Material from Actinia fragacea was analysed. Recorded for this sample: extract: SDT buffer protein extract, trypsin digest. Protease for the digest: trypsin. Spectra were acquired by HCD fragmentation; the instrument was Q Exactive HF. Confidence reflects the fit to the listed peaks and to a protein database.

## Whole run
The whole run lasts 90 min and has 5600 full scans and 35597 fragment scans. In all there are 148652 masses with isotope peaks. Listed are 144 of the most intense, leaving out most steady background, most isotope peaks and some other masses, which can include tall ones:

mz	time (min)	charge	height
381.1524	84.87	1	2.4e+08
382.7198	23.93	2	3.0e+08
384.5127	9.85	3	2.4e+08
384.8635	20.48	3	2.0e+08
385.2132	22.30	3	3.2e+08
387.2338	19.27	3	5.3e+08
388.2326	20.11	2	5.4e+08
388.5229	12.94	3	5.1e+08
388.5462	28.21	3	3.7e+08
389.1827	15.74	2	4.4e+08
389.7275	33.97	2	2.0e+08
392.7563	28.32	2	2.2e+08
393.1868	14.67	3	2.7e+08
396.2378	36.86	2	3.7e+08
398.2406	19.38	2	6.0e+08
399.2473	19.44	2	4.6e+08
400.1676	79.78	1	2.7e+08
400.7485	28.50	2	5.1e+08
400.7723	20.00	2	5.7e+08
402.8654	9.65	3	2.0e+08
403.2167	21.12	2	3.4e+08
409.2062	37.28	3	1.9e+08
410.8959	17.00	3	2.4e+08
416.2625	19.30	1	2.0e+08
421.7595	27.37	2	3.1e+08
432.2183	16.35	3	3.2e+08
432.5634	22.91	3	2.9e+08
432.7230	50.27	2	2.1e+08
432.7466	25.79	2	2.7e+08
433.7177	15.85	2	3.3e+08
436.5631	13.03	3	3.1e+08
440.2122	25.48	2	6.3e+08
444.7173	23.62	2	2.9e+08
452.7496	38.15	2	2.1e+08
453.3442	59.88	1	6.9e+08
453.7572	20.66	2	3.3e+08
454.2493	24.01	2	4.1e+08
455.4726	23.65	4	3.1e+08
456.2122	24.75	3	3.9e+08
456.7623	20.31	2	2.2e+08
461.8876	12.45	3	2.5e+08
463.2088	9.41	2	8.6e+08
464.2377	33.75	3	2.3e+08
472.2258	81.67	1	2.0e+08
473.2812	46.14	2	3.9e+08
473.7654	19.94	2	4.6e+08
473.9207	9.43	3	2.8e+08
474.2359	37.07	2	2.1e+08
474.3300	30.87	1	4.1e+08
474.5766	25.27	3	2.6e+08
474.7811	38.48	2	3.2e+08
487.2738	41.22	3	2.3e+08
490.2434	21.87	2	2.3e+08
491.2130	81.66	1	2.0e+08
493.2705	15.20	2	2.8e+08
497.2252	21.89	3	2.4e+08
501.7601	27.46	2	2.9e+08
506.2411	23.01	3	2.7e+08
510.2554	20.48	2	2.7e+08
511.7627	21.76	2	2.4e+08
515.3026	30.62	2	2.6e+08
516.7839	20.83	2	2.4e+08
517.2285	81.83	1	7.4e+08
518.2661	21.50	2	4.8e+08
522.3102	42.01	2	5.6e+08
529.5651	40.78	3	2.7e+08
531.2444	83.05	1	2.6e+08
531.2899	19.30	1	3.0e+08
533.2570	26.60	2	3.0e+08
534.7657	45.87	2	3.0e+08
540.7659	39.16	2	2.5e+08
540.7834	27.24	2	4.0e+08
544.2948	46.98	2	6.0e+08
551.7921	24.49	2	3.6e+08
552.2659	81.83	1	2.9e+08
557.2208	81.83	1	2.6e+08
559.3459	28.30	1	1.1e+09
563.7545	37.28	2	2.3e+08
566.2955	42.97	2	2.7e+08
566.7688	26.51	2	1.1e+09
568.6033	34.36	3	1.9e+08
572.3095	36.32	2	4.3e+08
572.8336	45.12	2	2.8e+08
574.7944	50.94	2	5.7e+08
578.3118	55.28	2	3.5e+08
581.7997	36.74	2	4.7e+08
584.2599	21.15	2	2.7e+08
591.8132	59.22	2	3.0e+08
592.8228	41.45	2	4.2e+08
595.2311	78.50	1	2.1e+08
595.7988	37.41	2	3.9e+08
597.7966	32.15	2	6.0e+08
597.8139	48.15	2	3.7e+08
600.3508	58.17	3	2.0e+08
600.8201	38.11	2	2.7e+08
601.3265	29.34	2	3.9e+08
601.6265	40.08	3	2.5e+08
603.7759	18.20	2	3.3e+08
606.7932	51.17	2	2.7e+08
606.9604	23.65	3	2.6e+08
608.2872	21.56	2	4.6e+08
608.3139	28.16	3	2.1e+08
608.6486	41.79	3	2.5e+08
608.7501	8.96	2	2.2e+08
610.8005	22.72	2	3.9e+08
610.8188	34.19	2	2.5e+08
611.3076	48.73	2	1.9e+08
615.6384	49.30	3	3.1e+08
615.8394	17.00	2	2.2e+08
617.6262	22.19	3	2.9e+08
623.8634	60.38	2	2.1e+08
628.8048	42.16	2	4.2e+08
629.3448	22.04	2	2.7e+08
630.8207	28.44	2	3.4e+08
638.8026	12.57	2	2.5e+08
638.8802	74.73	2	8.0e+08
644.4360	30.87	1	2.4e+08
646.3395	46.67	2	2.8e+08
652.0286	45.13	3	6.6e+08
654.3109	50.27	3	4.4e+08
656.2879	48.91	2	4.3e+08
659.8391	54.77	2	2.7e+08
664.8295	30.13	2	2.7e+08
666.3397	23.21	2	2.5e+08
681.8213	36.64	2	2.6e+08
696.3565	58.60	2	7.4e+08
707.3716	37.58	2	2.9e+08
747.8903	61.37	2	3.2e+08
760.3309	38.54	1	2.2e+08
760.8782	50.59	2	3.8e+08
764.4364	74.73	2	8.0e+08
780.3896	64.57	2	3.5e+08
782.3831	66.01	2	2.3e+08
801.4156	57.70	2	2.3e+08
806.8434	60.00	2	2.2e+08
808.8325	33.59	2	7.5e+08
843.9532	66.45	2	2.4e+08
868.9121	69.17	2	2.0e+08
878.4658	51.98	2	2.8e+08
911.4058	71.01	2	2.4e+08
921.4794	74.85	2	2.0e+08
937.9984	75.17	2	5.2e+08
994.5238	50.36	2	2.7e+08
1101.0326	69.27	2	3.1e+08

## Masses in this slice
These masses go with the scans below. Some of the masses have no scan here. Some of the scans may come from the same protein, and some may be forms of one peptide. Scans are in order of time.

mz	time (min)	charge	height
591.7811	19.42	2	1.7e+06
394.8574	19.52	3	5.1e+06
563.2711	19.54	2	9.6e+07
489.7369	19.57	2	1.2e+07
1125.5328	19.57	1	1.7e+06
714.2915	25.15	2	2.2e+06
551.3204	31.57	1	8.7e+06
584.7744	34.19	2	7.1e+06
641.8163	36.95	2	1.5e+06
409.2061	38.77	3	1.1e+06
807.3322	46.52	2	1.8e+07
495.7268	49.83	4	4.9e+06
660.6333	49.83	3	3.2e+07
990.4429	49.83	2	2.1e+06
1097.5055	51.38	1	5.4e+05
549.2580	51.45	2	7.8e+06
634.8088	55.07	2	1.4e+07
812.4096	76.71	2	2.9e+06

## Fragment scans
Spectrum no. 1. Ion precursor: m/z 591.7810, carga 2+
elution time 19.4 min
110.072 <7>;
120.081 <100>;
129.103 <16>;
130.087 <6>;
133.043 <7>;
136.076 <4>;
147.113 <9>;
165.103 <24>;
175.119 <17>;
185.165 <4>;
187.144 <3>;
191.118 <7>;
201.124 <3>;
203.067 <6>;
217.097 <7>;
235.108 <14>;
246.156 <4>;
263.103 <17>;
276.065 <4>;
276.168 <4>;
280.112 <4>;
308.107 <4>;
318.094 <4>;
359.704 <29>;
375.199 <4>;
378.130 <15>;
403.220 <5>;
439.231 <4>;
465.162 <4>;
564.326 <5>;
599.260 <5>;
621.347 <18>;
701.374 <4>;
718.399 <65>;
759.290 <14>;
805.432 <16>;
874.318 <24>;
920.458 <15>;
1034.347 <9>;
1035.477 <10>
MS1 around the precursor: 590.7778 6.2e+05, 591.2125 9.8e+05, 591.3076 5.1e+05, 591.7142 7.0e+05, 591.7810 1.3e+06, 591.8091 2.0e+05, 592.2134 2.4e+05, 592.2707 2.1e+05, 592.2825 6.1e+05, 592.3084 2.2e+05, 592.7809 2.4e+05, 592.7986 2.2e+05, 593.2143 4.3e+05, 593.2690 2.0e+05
Best hit: FDDSPGGFK[+57.0215]R [more likely than not, 70%] / none of these [less likely, 30%]
Source protein: Uncharacterized protein LOC116289070 (LOC116289070, A0A6P8H8J2, Actinia tenebrosa), if the peptide is right
Ions assigned: 175.119 y1 +R; 564.326 y4 +GFK[+57.0215]; 621.347 y5 +G; 718.399 y6 +P; 359.704 y6^2+; 805.432 y7 +S; 403.220 y7^2+; 920.458 y8 +D; 1035.477 y9 +D; 263.103 b2 +FD; 378.130 b3 +D; 465.162 b4 +S; 701.374 y6-17; 235.108 a2; 203.067 int. DS; 318.094 int. DDS; 120.081 F immonium

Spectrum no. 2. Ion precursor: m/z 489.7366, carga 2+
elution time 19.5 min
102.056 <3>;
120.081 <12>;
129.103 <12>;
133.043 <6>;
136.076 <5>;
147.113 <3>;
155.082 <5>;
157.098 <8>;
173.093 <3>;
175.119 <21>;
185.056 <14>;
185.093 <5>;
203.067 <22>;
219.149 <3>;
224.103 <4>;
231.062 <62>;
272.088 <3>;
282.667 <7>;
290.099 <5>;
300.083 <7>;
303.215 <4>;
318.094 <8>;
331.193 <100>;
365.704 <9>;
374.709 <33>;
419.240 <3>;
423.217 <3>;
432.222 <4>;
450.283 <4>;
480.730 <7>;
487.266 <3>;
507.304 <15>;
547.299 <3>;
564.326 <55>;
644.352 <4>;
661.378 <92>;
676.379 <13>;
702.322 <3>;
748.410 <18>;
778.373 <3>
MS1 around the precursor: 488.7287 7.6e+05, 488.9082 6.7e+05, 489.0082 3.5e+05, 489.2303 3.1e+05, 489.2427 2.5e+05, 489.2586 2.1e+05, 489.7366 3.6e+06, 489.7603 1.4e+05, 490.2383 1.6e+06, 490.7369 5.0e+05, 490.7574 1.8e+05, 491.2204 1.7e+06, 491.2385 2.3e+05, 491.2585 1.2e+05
Best hit: DDSPGGFKR [almost certain, 99%]
Source protein: Uncharacterized protein LOC116289070 (LOC116289070, A0A6P8H8J2, Actinia tenebrosa)
Ions assigned: 175.119 y1 +R; 303.215 y2 +K; 450.283 y3 +F; 507.304 y4 +G; 564.326 y5 +G; 282.667 y5^2+; 661.378 y6 +P; 331.193 y6^2+; 748.410 y7 +S; 374.709 y7^2+; 432.222 y8^2+ +D; 231.062 b2 +DD; 318.094 b3 +S; 547.299 y5-17; 644.352 y6-17; 365.704 y7-18^2+; 423.217 y8-18^2+; 300.083 b3-18; 203.067 a2; 290.099 a3; 480.730 precursor-18^2+; 155.082 int. PG; 157.098 int. SP-28; 185.093 int. SP; 487.266 int. PGGFK; 120.081 F immonium

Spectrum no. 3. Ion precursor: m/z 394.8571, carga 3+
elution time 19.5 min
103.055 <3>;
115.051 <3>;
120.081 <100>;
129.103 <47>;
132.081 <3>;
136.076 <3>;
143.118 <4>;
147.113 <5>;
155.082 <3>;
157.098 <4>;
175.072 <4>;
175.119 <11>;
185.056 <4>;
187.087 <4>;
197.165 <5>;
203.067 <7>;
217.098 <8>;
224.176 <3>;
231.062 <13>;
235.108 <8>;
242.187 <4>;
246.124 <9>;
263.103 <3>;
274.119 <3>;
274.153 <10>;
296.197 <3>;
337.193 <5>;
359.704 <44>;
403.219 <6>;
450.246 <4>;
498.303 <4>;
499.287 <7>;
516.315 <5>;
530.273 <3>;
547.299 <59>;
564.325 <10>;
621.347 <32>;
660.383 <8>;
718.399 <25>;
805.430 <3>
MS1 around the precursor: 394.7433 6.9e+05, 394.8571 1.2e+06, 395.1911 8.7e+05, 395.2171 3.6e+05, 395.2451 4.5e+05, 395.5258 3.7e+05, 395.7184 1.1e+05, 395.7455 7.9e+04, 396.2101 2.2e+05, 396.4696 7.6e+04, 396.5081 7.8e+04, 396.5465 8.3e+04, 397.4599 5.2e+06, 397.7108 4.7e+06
Best hit: FDDSPGGFK[+57.0215]R [more likely than not, 70%] / none of these [less likely, 30%]
Source protein: Uncharacterized protein LOC116289070 (LOC116289070, A0A6P8H8J2, Actinia tenebrosa), if the peptide is right
Ions assigned: 175.119 y1 +R; 564.325 y4 +GFK[+57.0215]; 621.347 y5 +G; 718.399 y6 +P; 359.704 y6^2+; 805.430 y7 +S; 403.219 y7^2+; 263.103 b2 +FD; 547.299 y4-17; 274.153 y4-17^2+; 235.108 a2; 115.051 int. GG; 155.082 int. PG; 175.072 int. DS-28; 185.056 int. DS-18; 203.067 int. DS; 231.062 int. DD; 120.081 F immonium

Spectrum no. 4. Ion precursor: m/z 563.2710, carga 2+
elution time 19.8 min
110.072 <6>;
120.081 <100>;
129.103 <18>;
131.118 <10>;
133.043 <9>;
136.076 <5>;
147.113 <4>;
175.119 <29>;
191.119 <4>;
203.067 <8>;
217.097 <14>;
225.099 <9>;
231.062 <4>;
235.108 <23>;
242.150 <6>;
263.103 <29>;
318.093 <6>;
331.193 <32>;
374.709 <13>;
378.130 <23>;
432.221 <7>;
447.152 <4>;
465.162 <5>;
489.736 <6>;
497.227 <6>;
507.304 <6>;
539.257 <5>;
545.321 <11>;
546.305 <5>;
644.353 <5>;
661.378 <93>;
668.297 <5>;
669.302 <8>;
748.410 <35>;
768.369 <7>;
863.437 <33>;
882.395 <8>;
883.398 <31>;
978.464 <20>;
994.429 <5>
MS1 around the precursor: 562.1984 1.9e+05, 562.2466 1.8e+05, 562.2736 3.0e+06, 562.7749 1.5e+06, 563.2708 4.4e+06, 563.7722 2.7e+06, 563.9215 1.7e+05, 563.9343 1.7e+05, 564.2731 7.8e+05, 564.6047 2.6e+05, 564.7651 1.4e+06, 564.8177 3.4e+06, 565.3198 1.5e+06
Relative to scan 2, this peptide measures about 147.07 Da heavier. The two peak together, so the shorter may have broken off the longer in the ion source. Recurring here: scan 2's y1, y4, y6, y6^2+, y7, y7^2+ and y8^2+. Shifted by that mass: scan 2's b2 to 378.130 (b3 here), b3 to 465.162 (b4 here).
Best hit: FDDSPGGFKR [almost certain, 99%]
Source protein: Uncharacterized protein LOC116289070 (LOC116289070, A0A6P8H8J2, Actinia tenebrosa)
Ions assigned: 175.119 y1 +R; 507.304 y4 +GFK; 661.378 y6 +PG; 331.193 y6^2+; 748.410 y7 +S; 374.709 y7^2+; 863.437 y8 +D; 432.221 y8^2+; 978.464 y9 +D; 489.736 y9^2+; 263.103 b2 +FD; 378.130 b3 +D; 465.162 b4 +S; 644.353 y6-17; 447.152 b4-18; 235.108 a2; 203.067 int. DS; 231.062 int. DD; 318.093 int. DDS; 120.081 F immonium

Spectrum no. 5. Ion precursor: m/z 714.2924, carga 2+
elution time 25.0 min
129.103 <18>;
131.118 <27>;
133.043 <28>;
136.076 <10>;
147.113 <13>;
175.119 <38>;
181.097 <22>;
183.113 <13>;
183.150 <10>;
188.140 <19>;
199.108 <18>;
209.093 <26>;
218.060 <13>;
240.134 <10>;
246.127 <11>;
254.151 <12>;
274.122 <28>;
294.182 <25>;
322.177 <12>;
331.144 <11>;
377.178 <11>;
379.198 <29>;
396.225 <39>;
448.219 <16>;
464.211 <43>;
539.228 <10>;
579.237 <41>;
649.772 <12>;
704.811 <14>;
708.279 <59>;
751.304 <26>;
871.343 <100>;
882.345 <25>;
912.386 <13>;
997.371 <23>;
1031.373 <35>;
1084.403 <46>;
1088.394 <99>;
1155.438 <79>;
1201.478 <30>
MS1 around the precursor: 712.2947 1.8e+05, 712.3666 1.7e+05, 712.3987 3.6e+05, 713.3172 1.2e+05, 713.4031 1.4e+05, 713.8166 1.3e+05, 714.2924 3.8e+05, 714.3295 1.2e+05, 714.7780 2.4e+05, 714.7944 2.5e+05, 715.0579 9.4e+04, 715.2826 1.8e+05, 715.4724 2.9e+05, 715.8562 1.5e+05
Best hit: EPLGC[+57.0215]YEDSSDR [almost certain, 99%]
Source protein: Uncharacterized protein LOC116289070 (LOC116289070, A0A6P8H8J2, Actinia tenebrosa)
Ions assigned: 175.119 y1 +R; 377.178 y3 +SD; 464.211 y4 +S; 579.237 y5 +D; 708.279 y6 +E; 871.343 y7 +Y; 1031.373 y8 +C[+57.0215]; 1088.394 y9 +G; 1201.478 y10 +L; 649.772 y11^2+ +P; 209.093 b2-18; 322.177 b3-18; 379.198 b4-18; 539.228 b5-18; 199.108 a2; 218.060 int. GC[+57.0215]; 331.144 int. LGC[+57.0215]; 133.043 C(cam) immonium; 136.076 Y immonium

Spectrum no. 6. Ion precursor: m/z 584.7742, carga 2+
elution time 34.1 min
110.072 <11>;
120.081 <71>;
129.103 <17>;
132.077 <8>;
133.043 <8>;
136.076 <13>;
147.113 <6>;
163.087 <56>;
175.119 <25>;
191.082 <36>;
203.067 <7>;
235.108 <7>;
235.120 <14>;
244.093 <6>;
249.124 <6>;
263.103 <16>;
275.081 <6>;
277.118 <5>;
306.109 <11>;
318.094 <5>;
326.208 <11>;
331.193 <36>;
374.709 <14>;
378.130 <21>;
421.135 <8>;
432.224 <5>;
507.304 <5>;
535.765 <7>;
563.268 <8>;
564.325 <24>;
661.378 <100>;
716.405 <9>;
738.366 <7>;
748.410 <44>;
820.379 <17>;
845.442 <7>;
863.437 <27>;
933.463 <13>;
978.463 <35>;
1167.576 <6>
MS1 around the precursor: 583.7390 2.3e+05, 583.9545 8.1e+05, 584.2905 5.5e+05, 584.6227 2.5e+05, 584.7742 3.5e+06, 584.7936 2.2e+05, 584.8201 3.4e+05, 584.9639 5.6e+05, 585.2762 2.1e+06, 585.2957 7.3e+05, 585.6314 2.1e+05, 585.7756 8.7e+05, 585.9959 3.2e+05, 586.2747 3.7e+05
Relative to scan 4, the neutral mass is about 43.01 Da heavier. Shared peaks include scan 4's y4, y6, y6^2+, y7, y7^2+, y8, y8^2+ and y9. Shifted by that mass: scan 4's b2 to 306.109, b3 to 421.135.
Best hit: [+43.0058]-FDDSPGGFKR [highly likely, 90%]
Source protein: Uncharacterized protein LOC116289070 (LOC116289070, A0A6P8H8J2, Actinia tenebrosa)
Ions assigned: 175.119 y1 +R; 507.304 y4 +GFK; 564.325 y5 +G; 661.378 y6 +P; 331.193 y6^2+; 748.410 y7 +S; 374.709 y7^2+; 863.437 y8 +D; 432.224 y8^2+; 978.463 y9 +D; 191.082 b1 +[+43.0058]-F; 306.109 b2 +D; 421.135 b3 +D; 163.087 a1; 203.067 int. DS; 318.094 int. DDS; 120.081 F immonium

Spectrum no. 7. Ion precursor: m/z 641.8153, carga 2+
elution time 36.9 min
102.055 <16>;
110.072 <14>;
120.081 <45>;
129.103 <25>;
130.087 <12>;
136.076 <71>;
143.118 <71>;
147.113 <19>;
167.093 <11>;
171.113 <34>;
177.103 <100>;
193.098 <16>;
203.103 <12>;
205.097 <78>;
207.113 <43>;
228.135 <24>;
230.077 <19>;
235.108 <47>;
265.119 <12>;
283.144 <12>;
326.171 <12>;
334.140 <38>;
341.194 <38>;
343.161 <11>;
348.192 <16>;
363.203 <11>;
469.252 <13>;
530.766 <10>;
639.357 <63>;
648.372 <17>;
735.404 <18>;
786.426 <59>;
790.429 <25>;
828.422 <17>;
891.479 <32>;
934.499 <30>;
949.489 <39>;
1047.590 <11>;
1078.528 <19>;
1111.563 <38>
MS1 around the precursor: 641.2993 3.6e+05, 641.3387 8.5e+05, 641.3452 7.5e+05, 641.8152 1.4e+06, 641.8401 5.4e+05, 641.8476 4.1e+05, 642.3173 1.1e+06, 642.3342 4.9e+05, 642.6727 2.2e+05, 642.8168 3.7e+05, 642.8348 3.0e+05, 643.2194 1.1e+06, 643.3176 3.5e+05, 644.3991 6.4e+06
Best hit: GFEYFGIQH[+57.0215]K [highly likely, 90%]
Source protein: Uncharacterized protein LOC116289070 (LOC116289070, A0A6P8H8J2, Actinia tenebrosa)
Ions assigned: 147.113 y1 +K; 341.194 y2 +H[+57.0215]; 469.252 y3 +Q; 639.357 y5 +GI; 786.426 y6 +F; 949.489 y7 +Y; 1078.528 y8 +E; 205.097 b2 +GF; 334.140 b3 +E; 129.103 y1-18; 130.087 y1-17; 530.766 y8-18^2+; 177.103 a2; 143.118 int. GI-28; 171.113 int. GI; 102.055 E immonium; 110.072 H immonium; 120.081 F immonium; 136.076 Y immonium

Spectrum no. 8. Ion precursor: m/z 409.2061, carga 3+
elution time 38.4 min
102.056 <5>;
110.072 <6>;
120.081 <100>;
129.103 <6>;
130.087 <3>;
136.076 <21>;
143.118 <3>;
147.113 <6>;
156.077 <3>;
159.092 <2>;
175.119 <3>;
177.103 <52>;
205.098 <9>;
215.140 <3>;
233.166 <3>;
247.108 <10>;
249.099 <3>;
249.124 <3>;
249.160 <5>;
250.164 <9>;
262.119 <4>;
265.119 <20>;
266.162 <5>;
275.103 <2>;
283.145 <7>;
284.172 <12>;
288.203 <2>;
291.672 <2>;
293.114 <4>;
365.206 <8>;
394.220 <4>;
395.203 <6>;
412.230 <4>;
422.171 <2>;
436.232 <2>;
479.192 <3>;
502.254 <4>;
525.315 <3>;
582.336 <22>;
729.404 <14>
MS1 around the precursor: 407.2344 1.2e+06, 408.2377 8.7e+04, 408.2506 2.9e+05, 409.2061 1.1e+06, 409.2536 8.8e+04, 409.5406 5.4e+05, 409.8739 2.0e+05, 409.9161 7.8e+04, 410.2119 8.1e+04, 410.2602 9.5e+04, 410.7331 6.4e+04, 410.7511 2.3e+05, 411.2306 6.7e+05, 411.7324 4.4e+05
Relative to scan 7, this peptide measures about 57.02 Da lighter. The peaks in common include that scan's b2 and y1. Shifted by that mass: scan 7's y2 to 284.172, y3 to 412.230, y5 to 582.336, y6 to 729.404.
Best hit: GFEYFGIQHK [almost certain, 99%]
Source protein: Uncharacterized protein LOC116289070 (LOC116289070, A0A6P8H8J2, Actinia tenebrosa)
Ions assigned: 147.113 y1 +K; 284.172 y2 +H; 412.230 y3 +Q; 525.315 y4 +I; 582.336 y5 +G; 291.672 y5^2+; 729.404 y6 +F; 365.206 y6^2+; 205.098 b2 +GF; 129.103 y1-18; 130.087 y1-17; 266.162 y2-18; 394.220 y3-18; 395.203 y3-17; 502.254 y8-18^2+; 479.192 b4-18; 177.103 a2; 265.119 int. EY-28; 275.103 int. EY-18; 293.114 int. EY; 436.232 int. GIQH; 102.056 E immonium; 110.072 H immonium; 120.081 F immonium; 136.076 Y immonium

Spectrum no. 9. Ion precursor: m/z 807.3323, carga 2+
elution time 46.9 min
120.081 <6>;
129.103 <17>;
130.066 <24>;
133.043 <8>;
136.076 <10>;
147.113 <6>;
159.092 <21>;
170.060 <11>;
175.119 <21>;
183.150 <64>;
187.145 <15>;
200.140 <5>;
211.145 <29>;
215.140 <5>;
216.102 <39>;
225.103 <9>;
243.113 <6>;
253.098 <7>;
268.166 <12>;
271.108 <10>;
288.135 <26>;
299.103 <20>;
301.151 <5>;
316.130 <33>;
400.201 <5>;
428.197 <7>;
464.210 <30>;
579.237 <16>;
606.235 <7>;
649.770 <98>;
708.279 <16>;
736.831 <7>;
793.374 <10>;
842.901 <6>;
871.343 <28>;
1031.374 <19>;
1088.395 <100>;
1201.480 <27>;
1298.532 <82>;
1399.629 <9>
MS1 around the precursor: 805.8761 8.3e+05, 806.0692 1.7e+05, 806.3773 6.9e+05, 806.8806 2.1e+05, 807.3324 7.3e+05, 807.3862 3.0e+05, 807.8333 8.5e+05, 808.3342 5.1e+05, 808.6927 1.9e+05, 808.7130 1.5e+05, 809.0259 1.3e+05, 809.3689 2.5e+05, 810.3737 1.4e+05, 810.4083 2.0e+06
Relative to scan 5, this peptide measures about 186.08 Da heavier. Recurring here: that scan's y4, y5, y6, y7, y8, y9, y10 and y11^2+.
Best hit: WEPLGC[+57.0215]YEDSSDR [almost certain, 99%]
Source protein: Uncharacterized protein LOC116289070 (LOC116289070, A0A6P8H8J2, Actinia tenebrosa)
Ions assigned: 175.119 y1 +R; 464.210 y4 +SSD; 579.237 y5 +D; 708.279 y6 +E; 871.343 y7 +Y; 1031.374 y8 +C[+57.0215]; 1088.395 y9 +G; 1201.480 y10 +L; 1298.532 y11 +P; 649.770 y11^2+; 316.130 b2 +WE; 288.135 a2; 183.150 int. PL-28; 211.145 int. PL; 268.166 int. PLG; 428.197 int. PLGC[+57.0215]; 133.043 C(cam) immonium; 136.076 Y immonium; 159.092 W immonium

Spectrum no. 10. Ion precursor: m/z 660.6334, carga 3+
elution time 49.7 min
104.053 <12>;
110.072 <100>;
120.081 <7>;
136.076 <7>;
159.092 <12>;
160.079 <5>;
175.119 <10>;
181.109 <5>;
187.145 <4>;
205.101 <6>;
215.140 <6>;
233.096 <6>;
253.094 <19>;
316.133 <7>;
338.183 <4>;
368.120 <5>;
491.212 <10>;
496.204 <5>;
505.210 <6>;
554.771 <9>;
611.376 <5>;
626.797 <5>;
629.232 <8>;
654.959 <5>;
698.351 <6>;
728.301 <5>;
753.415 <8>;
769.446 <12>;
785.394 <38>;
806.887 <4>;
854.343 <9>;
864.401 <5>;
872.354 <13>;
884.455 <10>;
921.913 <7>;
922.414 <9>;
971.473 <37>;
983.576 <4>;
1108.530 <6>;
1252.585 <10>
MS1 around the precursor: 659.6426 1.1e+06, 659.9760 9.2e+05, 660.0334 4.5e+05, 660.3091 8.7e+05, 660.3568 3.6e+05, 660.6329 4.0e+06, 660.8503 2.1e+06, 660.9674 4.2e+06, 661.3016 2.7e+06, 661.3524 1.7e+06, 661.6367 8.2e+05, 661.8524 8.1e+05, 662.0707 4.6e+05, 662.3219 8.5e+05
Best hit: HDDGFGVGSHWSNFVYR [almost certain, 99%]
Source protein: Uncharacterized protein LOC116289070 (LOC116289070, A0A6P8H8J2, Actinia tenebrosa)
Ions assigned: 175.119 y1 +R; 338.183 y2 +Y; 785.394 y6; 971.473 y7 +W; 1108.530 y8 +H; 554.771 y8^2+; 1252.585 y10 +GS; 626.797 y10^2+; 806.887 y14^2+; 864.401 y15^2+ +D; 921.913 y16^2+ +D; 253.094 b2 +HD; 368.120 b3 +D; 629.232 b6 +GFG; 728.301 b7 +V; 872.354 b9 +GS; 505.210 b10^2+ +H; 854.343 b9-18; 496.204 b10-18^2+; 654.959 precursor-17^3+; 110.072 H immonium; 120.081 F immonium; 136.076 Y immonium; 159.092 W immonium; 922.414 y16^2+ isotope

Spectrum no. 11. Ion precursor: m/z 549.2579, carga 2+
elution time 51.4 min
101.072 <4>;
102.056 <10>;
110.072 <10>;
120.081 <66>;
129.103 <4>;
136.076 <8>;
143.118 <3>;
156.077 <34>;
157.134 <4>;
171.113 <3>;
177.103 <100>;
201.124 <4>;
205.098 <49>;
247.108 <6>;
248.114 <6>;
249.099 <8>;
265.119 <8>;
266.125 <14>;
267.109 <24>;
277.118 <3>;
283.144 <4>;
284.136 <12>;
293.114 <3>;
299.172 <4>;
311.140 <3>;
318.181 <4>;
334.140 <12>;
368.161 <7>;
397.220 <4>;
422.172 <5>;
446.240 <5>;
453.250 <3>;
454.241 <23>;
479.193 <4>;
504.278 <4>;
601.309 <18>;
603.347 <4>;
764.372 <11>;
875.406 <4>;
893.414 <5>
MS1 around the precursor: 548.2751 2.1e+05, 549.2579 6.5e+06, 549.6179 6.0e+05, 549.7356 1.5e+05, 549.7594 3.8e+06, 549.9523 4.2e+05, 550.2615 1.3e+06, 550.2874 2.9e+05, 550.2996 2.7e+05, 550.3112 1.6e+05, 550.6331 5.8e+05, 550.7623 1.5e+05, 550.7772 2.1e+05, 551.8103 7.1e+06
Compared with scan 8, this peptide measures about 128.10 Da lighter. The peaks in common include that scan's b2. Moved by the same mass: scan 8's y2 to 156.077 (y1 here), y3 to 284.136 (y2 here), y4 to 397.220 (y3 here), y5 to 454.241 (y4 here), y6 to 601.309 (y5 here).
Best hit: GFEYFGIQH [almost certain, 99%]
Source protein: Uncharacterized protein LOC116289070 (LOC116289070, A0A6P8H8J2, Actinia tenebrosa)
Ions assigned: 156.077 y1 +H; 284.136 y2 +Q; 397.220 y3 +I; 454.241 y4 +G; 601.309 y5 +F; 764.372 y6 +Y; 893.414 y7 +E; 205.098 b2 +GF; 334.140 b3 +E; 266.125 y2-18; 267.109 y2-17; 875.406 y7-18; 479.193 b4-18; 177.103 a2; 143.118 int. GI-28; 171.113 int. GI; 265.119 int. EY-28; 277.118 int. FE; 283.144 int. YF-28; 293.114 int. EY; 299.172 int. GIQ; 311.140 int. YF; 318.181 int. FGI; 368.161 int. YFG; 446.240 int. FGIQ; 101.072 Q immonium; 102.056 E immonium; 110.072 H immonium; 120.081 F immonium; 136.076 Y immonium

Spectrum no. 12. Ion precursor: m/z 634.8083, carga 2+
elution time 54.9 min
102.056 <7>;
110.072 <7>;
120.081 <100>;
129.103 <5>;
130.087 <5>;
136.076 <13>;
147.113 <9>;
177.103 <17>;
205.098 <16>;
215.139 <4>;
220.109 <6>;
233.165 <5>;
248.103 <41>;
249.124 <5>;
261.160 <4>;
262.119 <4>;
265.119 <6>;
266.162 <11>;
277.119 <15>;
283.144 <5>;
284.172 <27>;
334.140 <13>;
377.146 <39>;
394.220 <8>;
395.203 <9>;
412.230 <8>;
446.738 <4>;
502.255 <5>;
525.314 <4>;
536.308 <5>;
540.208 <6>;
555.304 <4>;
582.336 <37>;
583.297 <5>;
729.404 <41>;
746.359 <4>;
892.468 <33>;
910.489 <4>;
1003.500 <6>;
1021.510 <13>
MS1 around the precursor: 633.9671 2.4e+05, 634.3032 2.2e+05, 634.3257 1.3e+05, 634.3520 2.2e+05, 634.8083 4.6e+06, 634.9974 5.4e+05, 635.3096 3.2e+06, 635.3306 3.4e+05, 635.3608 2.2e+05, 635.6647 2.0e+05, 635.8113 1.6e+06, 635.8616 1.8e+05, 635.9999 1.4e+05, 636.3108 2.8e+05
Relative to scan 8, this peptide measures about 43.01 Da heavier. Recurring here: scan 8's y1, y2, y3, y4, y5 and y6. Moved by the same mass: scan 8's b2 to 248.103.
Best hit: [+43.0058]-GFEYFGIQHK [highly likely, 85%] / none of these [less likely, 15%]
Source protein: Uncharacterized protein LOC116289070 (LOC116289070, A0A6P8H8J2, Actinia tenebrosa)
Ions assigned: 147.113 y1 +K; 284.172 y2 +H; 412.230 y3 +Q; 525.314 y4 +I; 582.336 y5 +G; 729.404 y6 +F; 892.468 y7 +Y; 446.738 y7^2+; 1021.510 y8 +E; 248.103 b2 +[+43.0058]-GF; 377.146 b3 +E; 540.208 b4 +Y; 129.103 y1-18; 130.087 y1-17; 266.162 y2-18; 394.220 y3-18; 395.203 y3-17; 1003.500 y8-18; 502.255 y8-18^2+; 220.109 a2; 177.103 int. FG-28; 205.098 int. FG; 249.124 int. FE-28; 277.119 int. FE; 102.056 E immonium; 110.072 H immonium; 120.081 F immonium; 136.076 Y immonium

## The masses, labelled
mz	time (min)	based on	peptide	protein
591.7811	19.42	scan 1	FDDSPGGFK[+57.0215]R (uncertain)	Uncharacterized protein LOC116289070 (A0A6P8H8J2), if the peptide is right
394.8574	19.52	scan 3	FDDSPGGFK[+57.0215]R (uncertain)	Uncharacterized protein LOC116289070 (A0A6P8H8J2), if the peptide is right
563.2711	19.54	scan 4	FDDSPGGFKR	Uncharacterized protein LOC116289070 (A0A6P8H8J2)
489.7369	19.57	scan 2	DDSPGGFKR	Uncharacterized protein LOC116289070 (A0A6P8H8J2)
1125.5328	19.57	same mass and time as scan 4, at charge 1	FDDSPGGFKR	Uncharacterized protein LOC116289070 (A0A6P8H8J2)
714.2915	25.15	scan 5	EPLGC[+57.0215]YEDSSDR	Uncharacterized protein LOC116289070 (A0A6P8H8J2)
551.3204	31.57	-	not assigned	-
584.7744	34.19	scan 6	[+43.0058]-FDDSPGGFKR	Uncharacterized protein LOC116289070 (A0A6P8H8J2)
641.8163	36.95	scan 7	GFEYFGIQH[+57.0215]K	Uncharacterized protein LOC116289070 (A0A6P8H8J2)
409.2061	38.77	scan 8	GFEYFGIQHK	Uncharacterized protein LOC116289070 (A0A6P8H8J2)
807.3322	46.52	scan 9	WEPLGC[+57.0215]YEDSSDR	Uncharacterized protein LOC116289070 (A0A6P8H8J2)
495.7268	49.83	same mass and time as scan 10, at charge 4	HDDGFGVGSHWSNFVYR	Uncharacterized protein LOC116289070 (A0A6P8H8J2)
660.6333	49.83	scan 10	HDDGFGVGSHWSNFVYR	Uncharacterized protein LOC116289070 (A0A6P8H8J2)
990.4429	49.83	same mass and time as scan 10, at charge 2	HDDGFGVGSHWSNFVYR	Uncharacterized protein LOC116289070 (A0A6P8H8J2)
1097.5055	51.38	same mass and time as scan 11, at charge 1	GFEYFGIQH	Uncharacterized protein LOC116289070 (A0A6P8H8J2)
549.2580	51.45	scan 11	GFEYFGIQH	Uncharacterized protein LOC116289070 (A0A6P8H8J2)
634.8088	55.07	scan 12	[+43.0058]-GFEYFGIQHK	Uncharacterized protein LOC116289070 (A0A6P8H8J2)
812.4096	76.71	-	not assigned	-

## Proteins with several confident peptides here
- Scans 2, 4, 5, 6, 7, 8, 9, 10, 11 and 12: 7 peptides of Uncharacterized protein LOC116289070 (LOC116289070, A0A6P8H8J2, Actinia tenebrosa). These scans cover residues 126-138, 149-158, 172-181 and 207-223 of its 265 residues. Scans 1 and 3 may belong here too.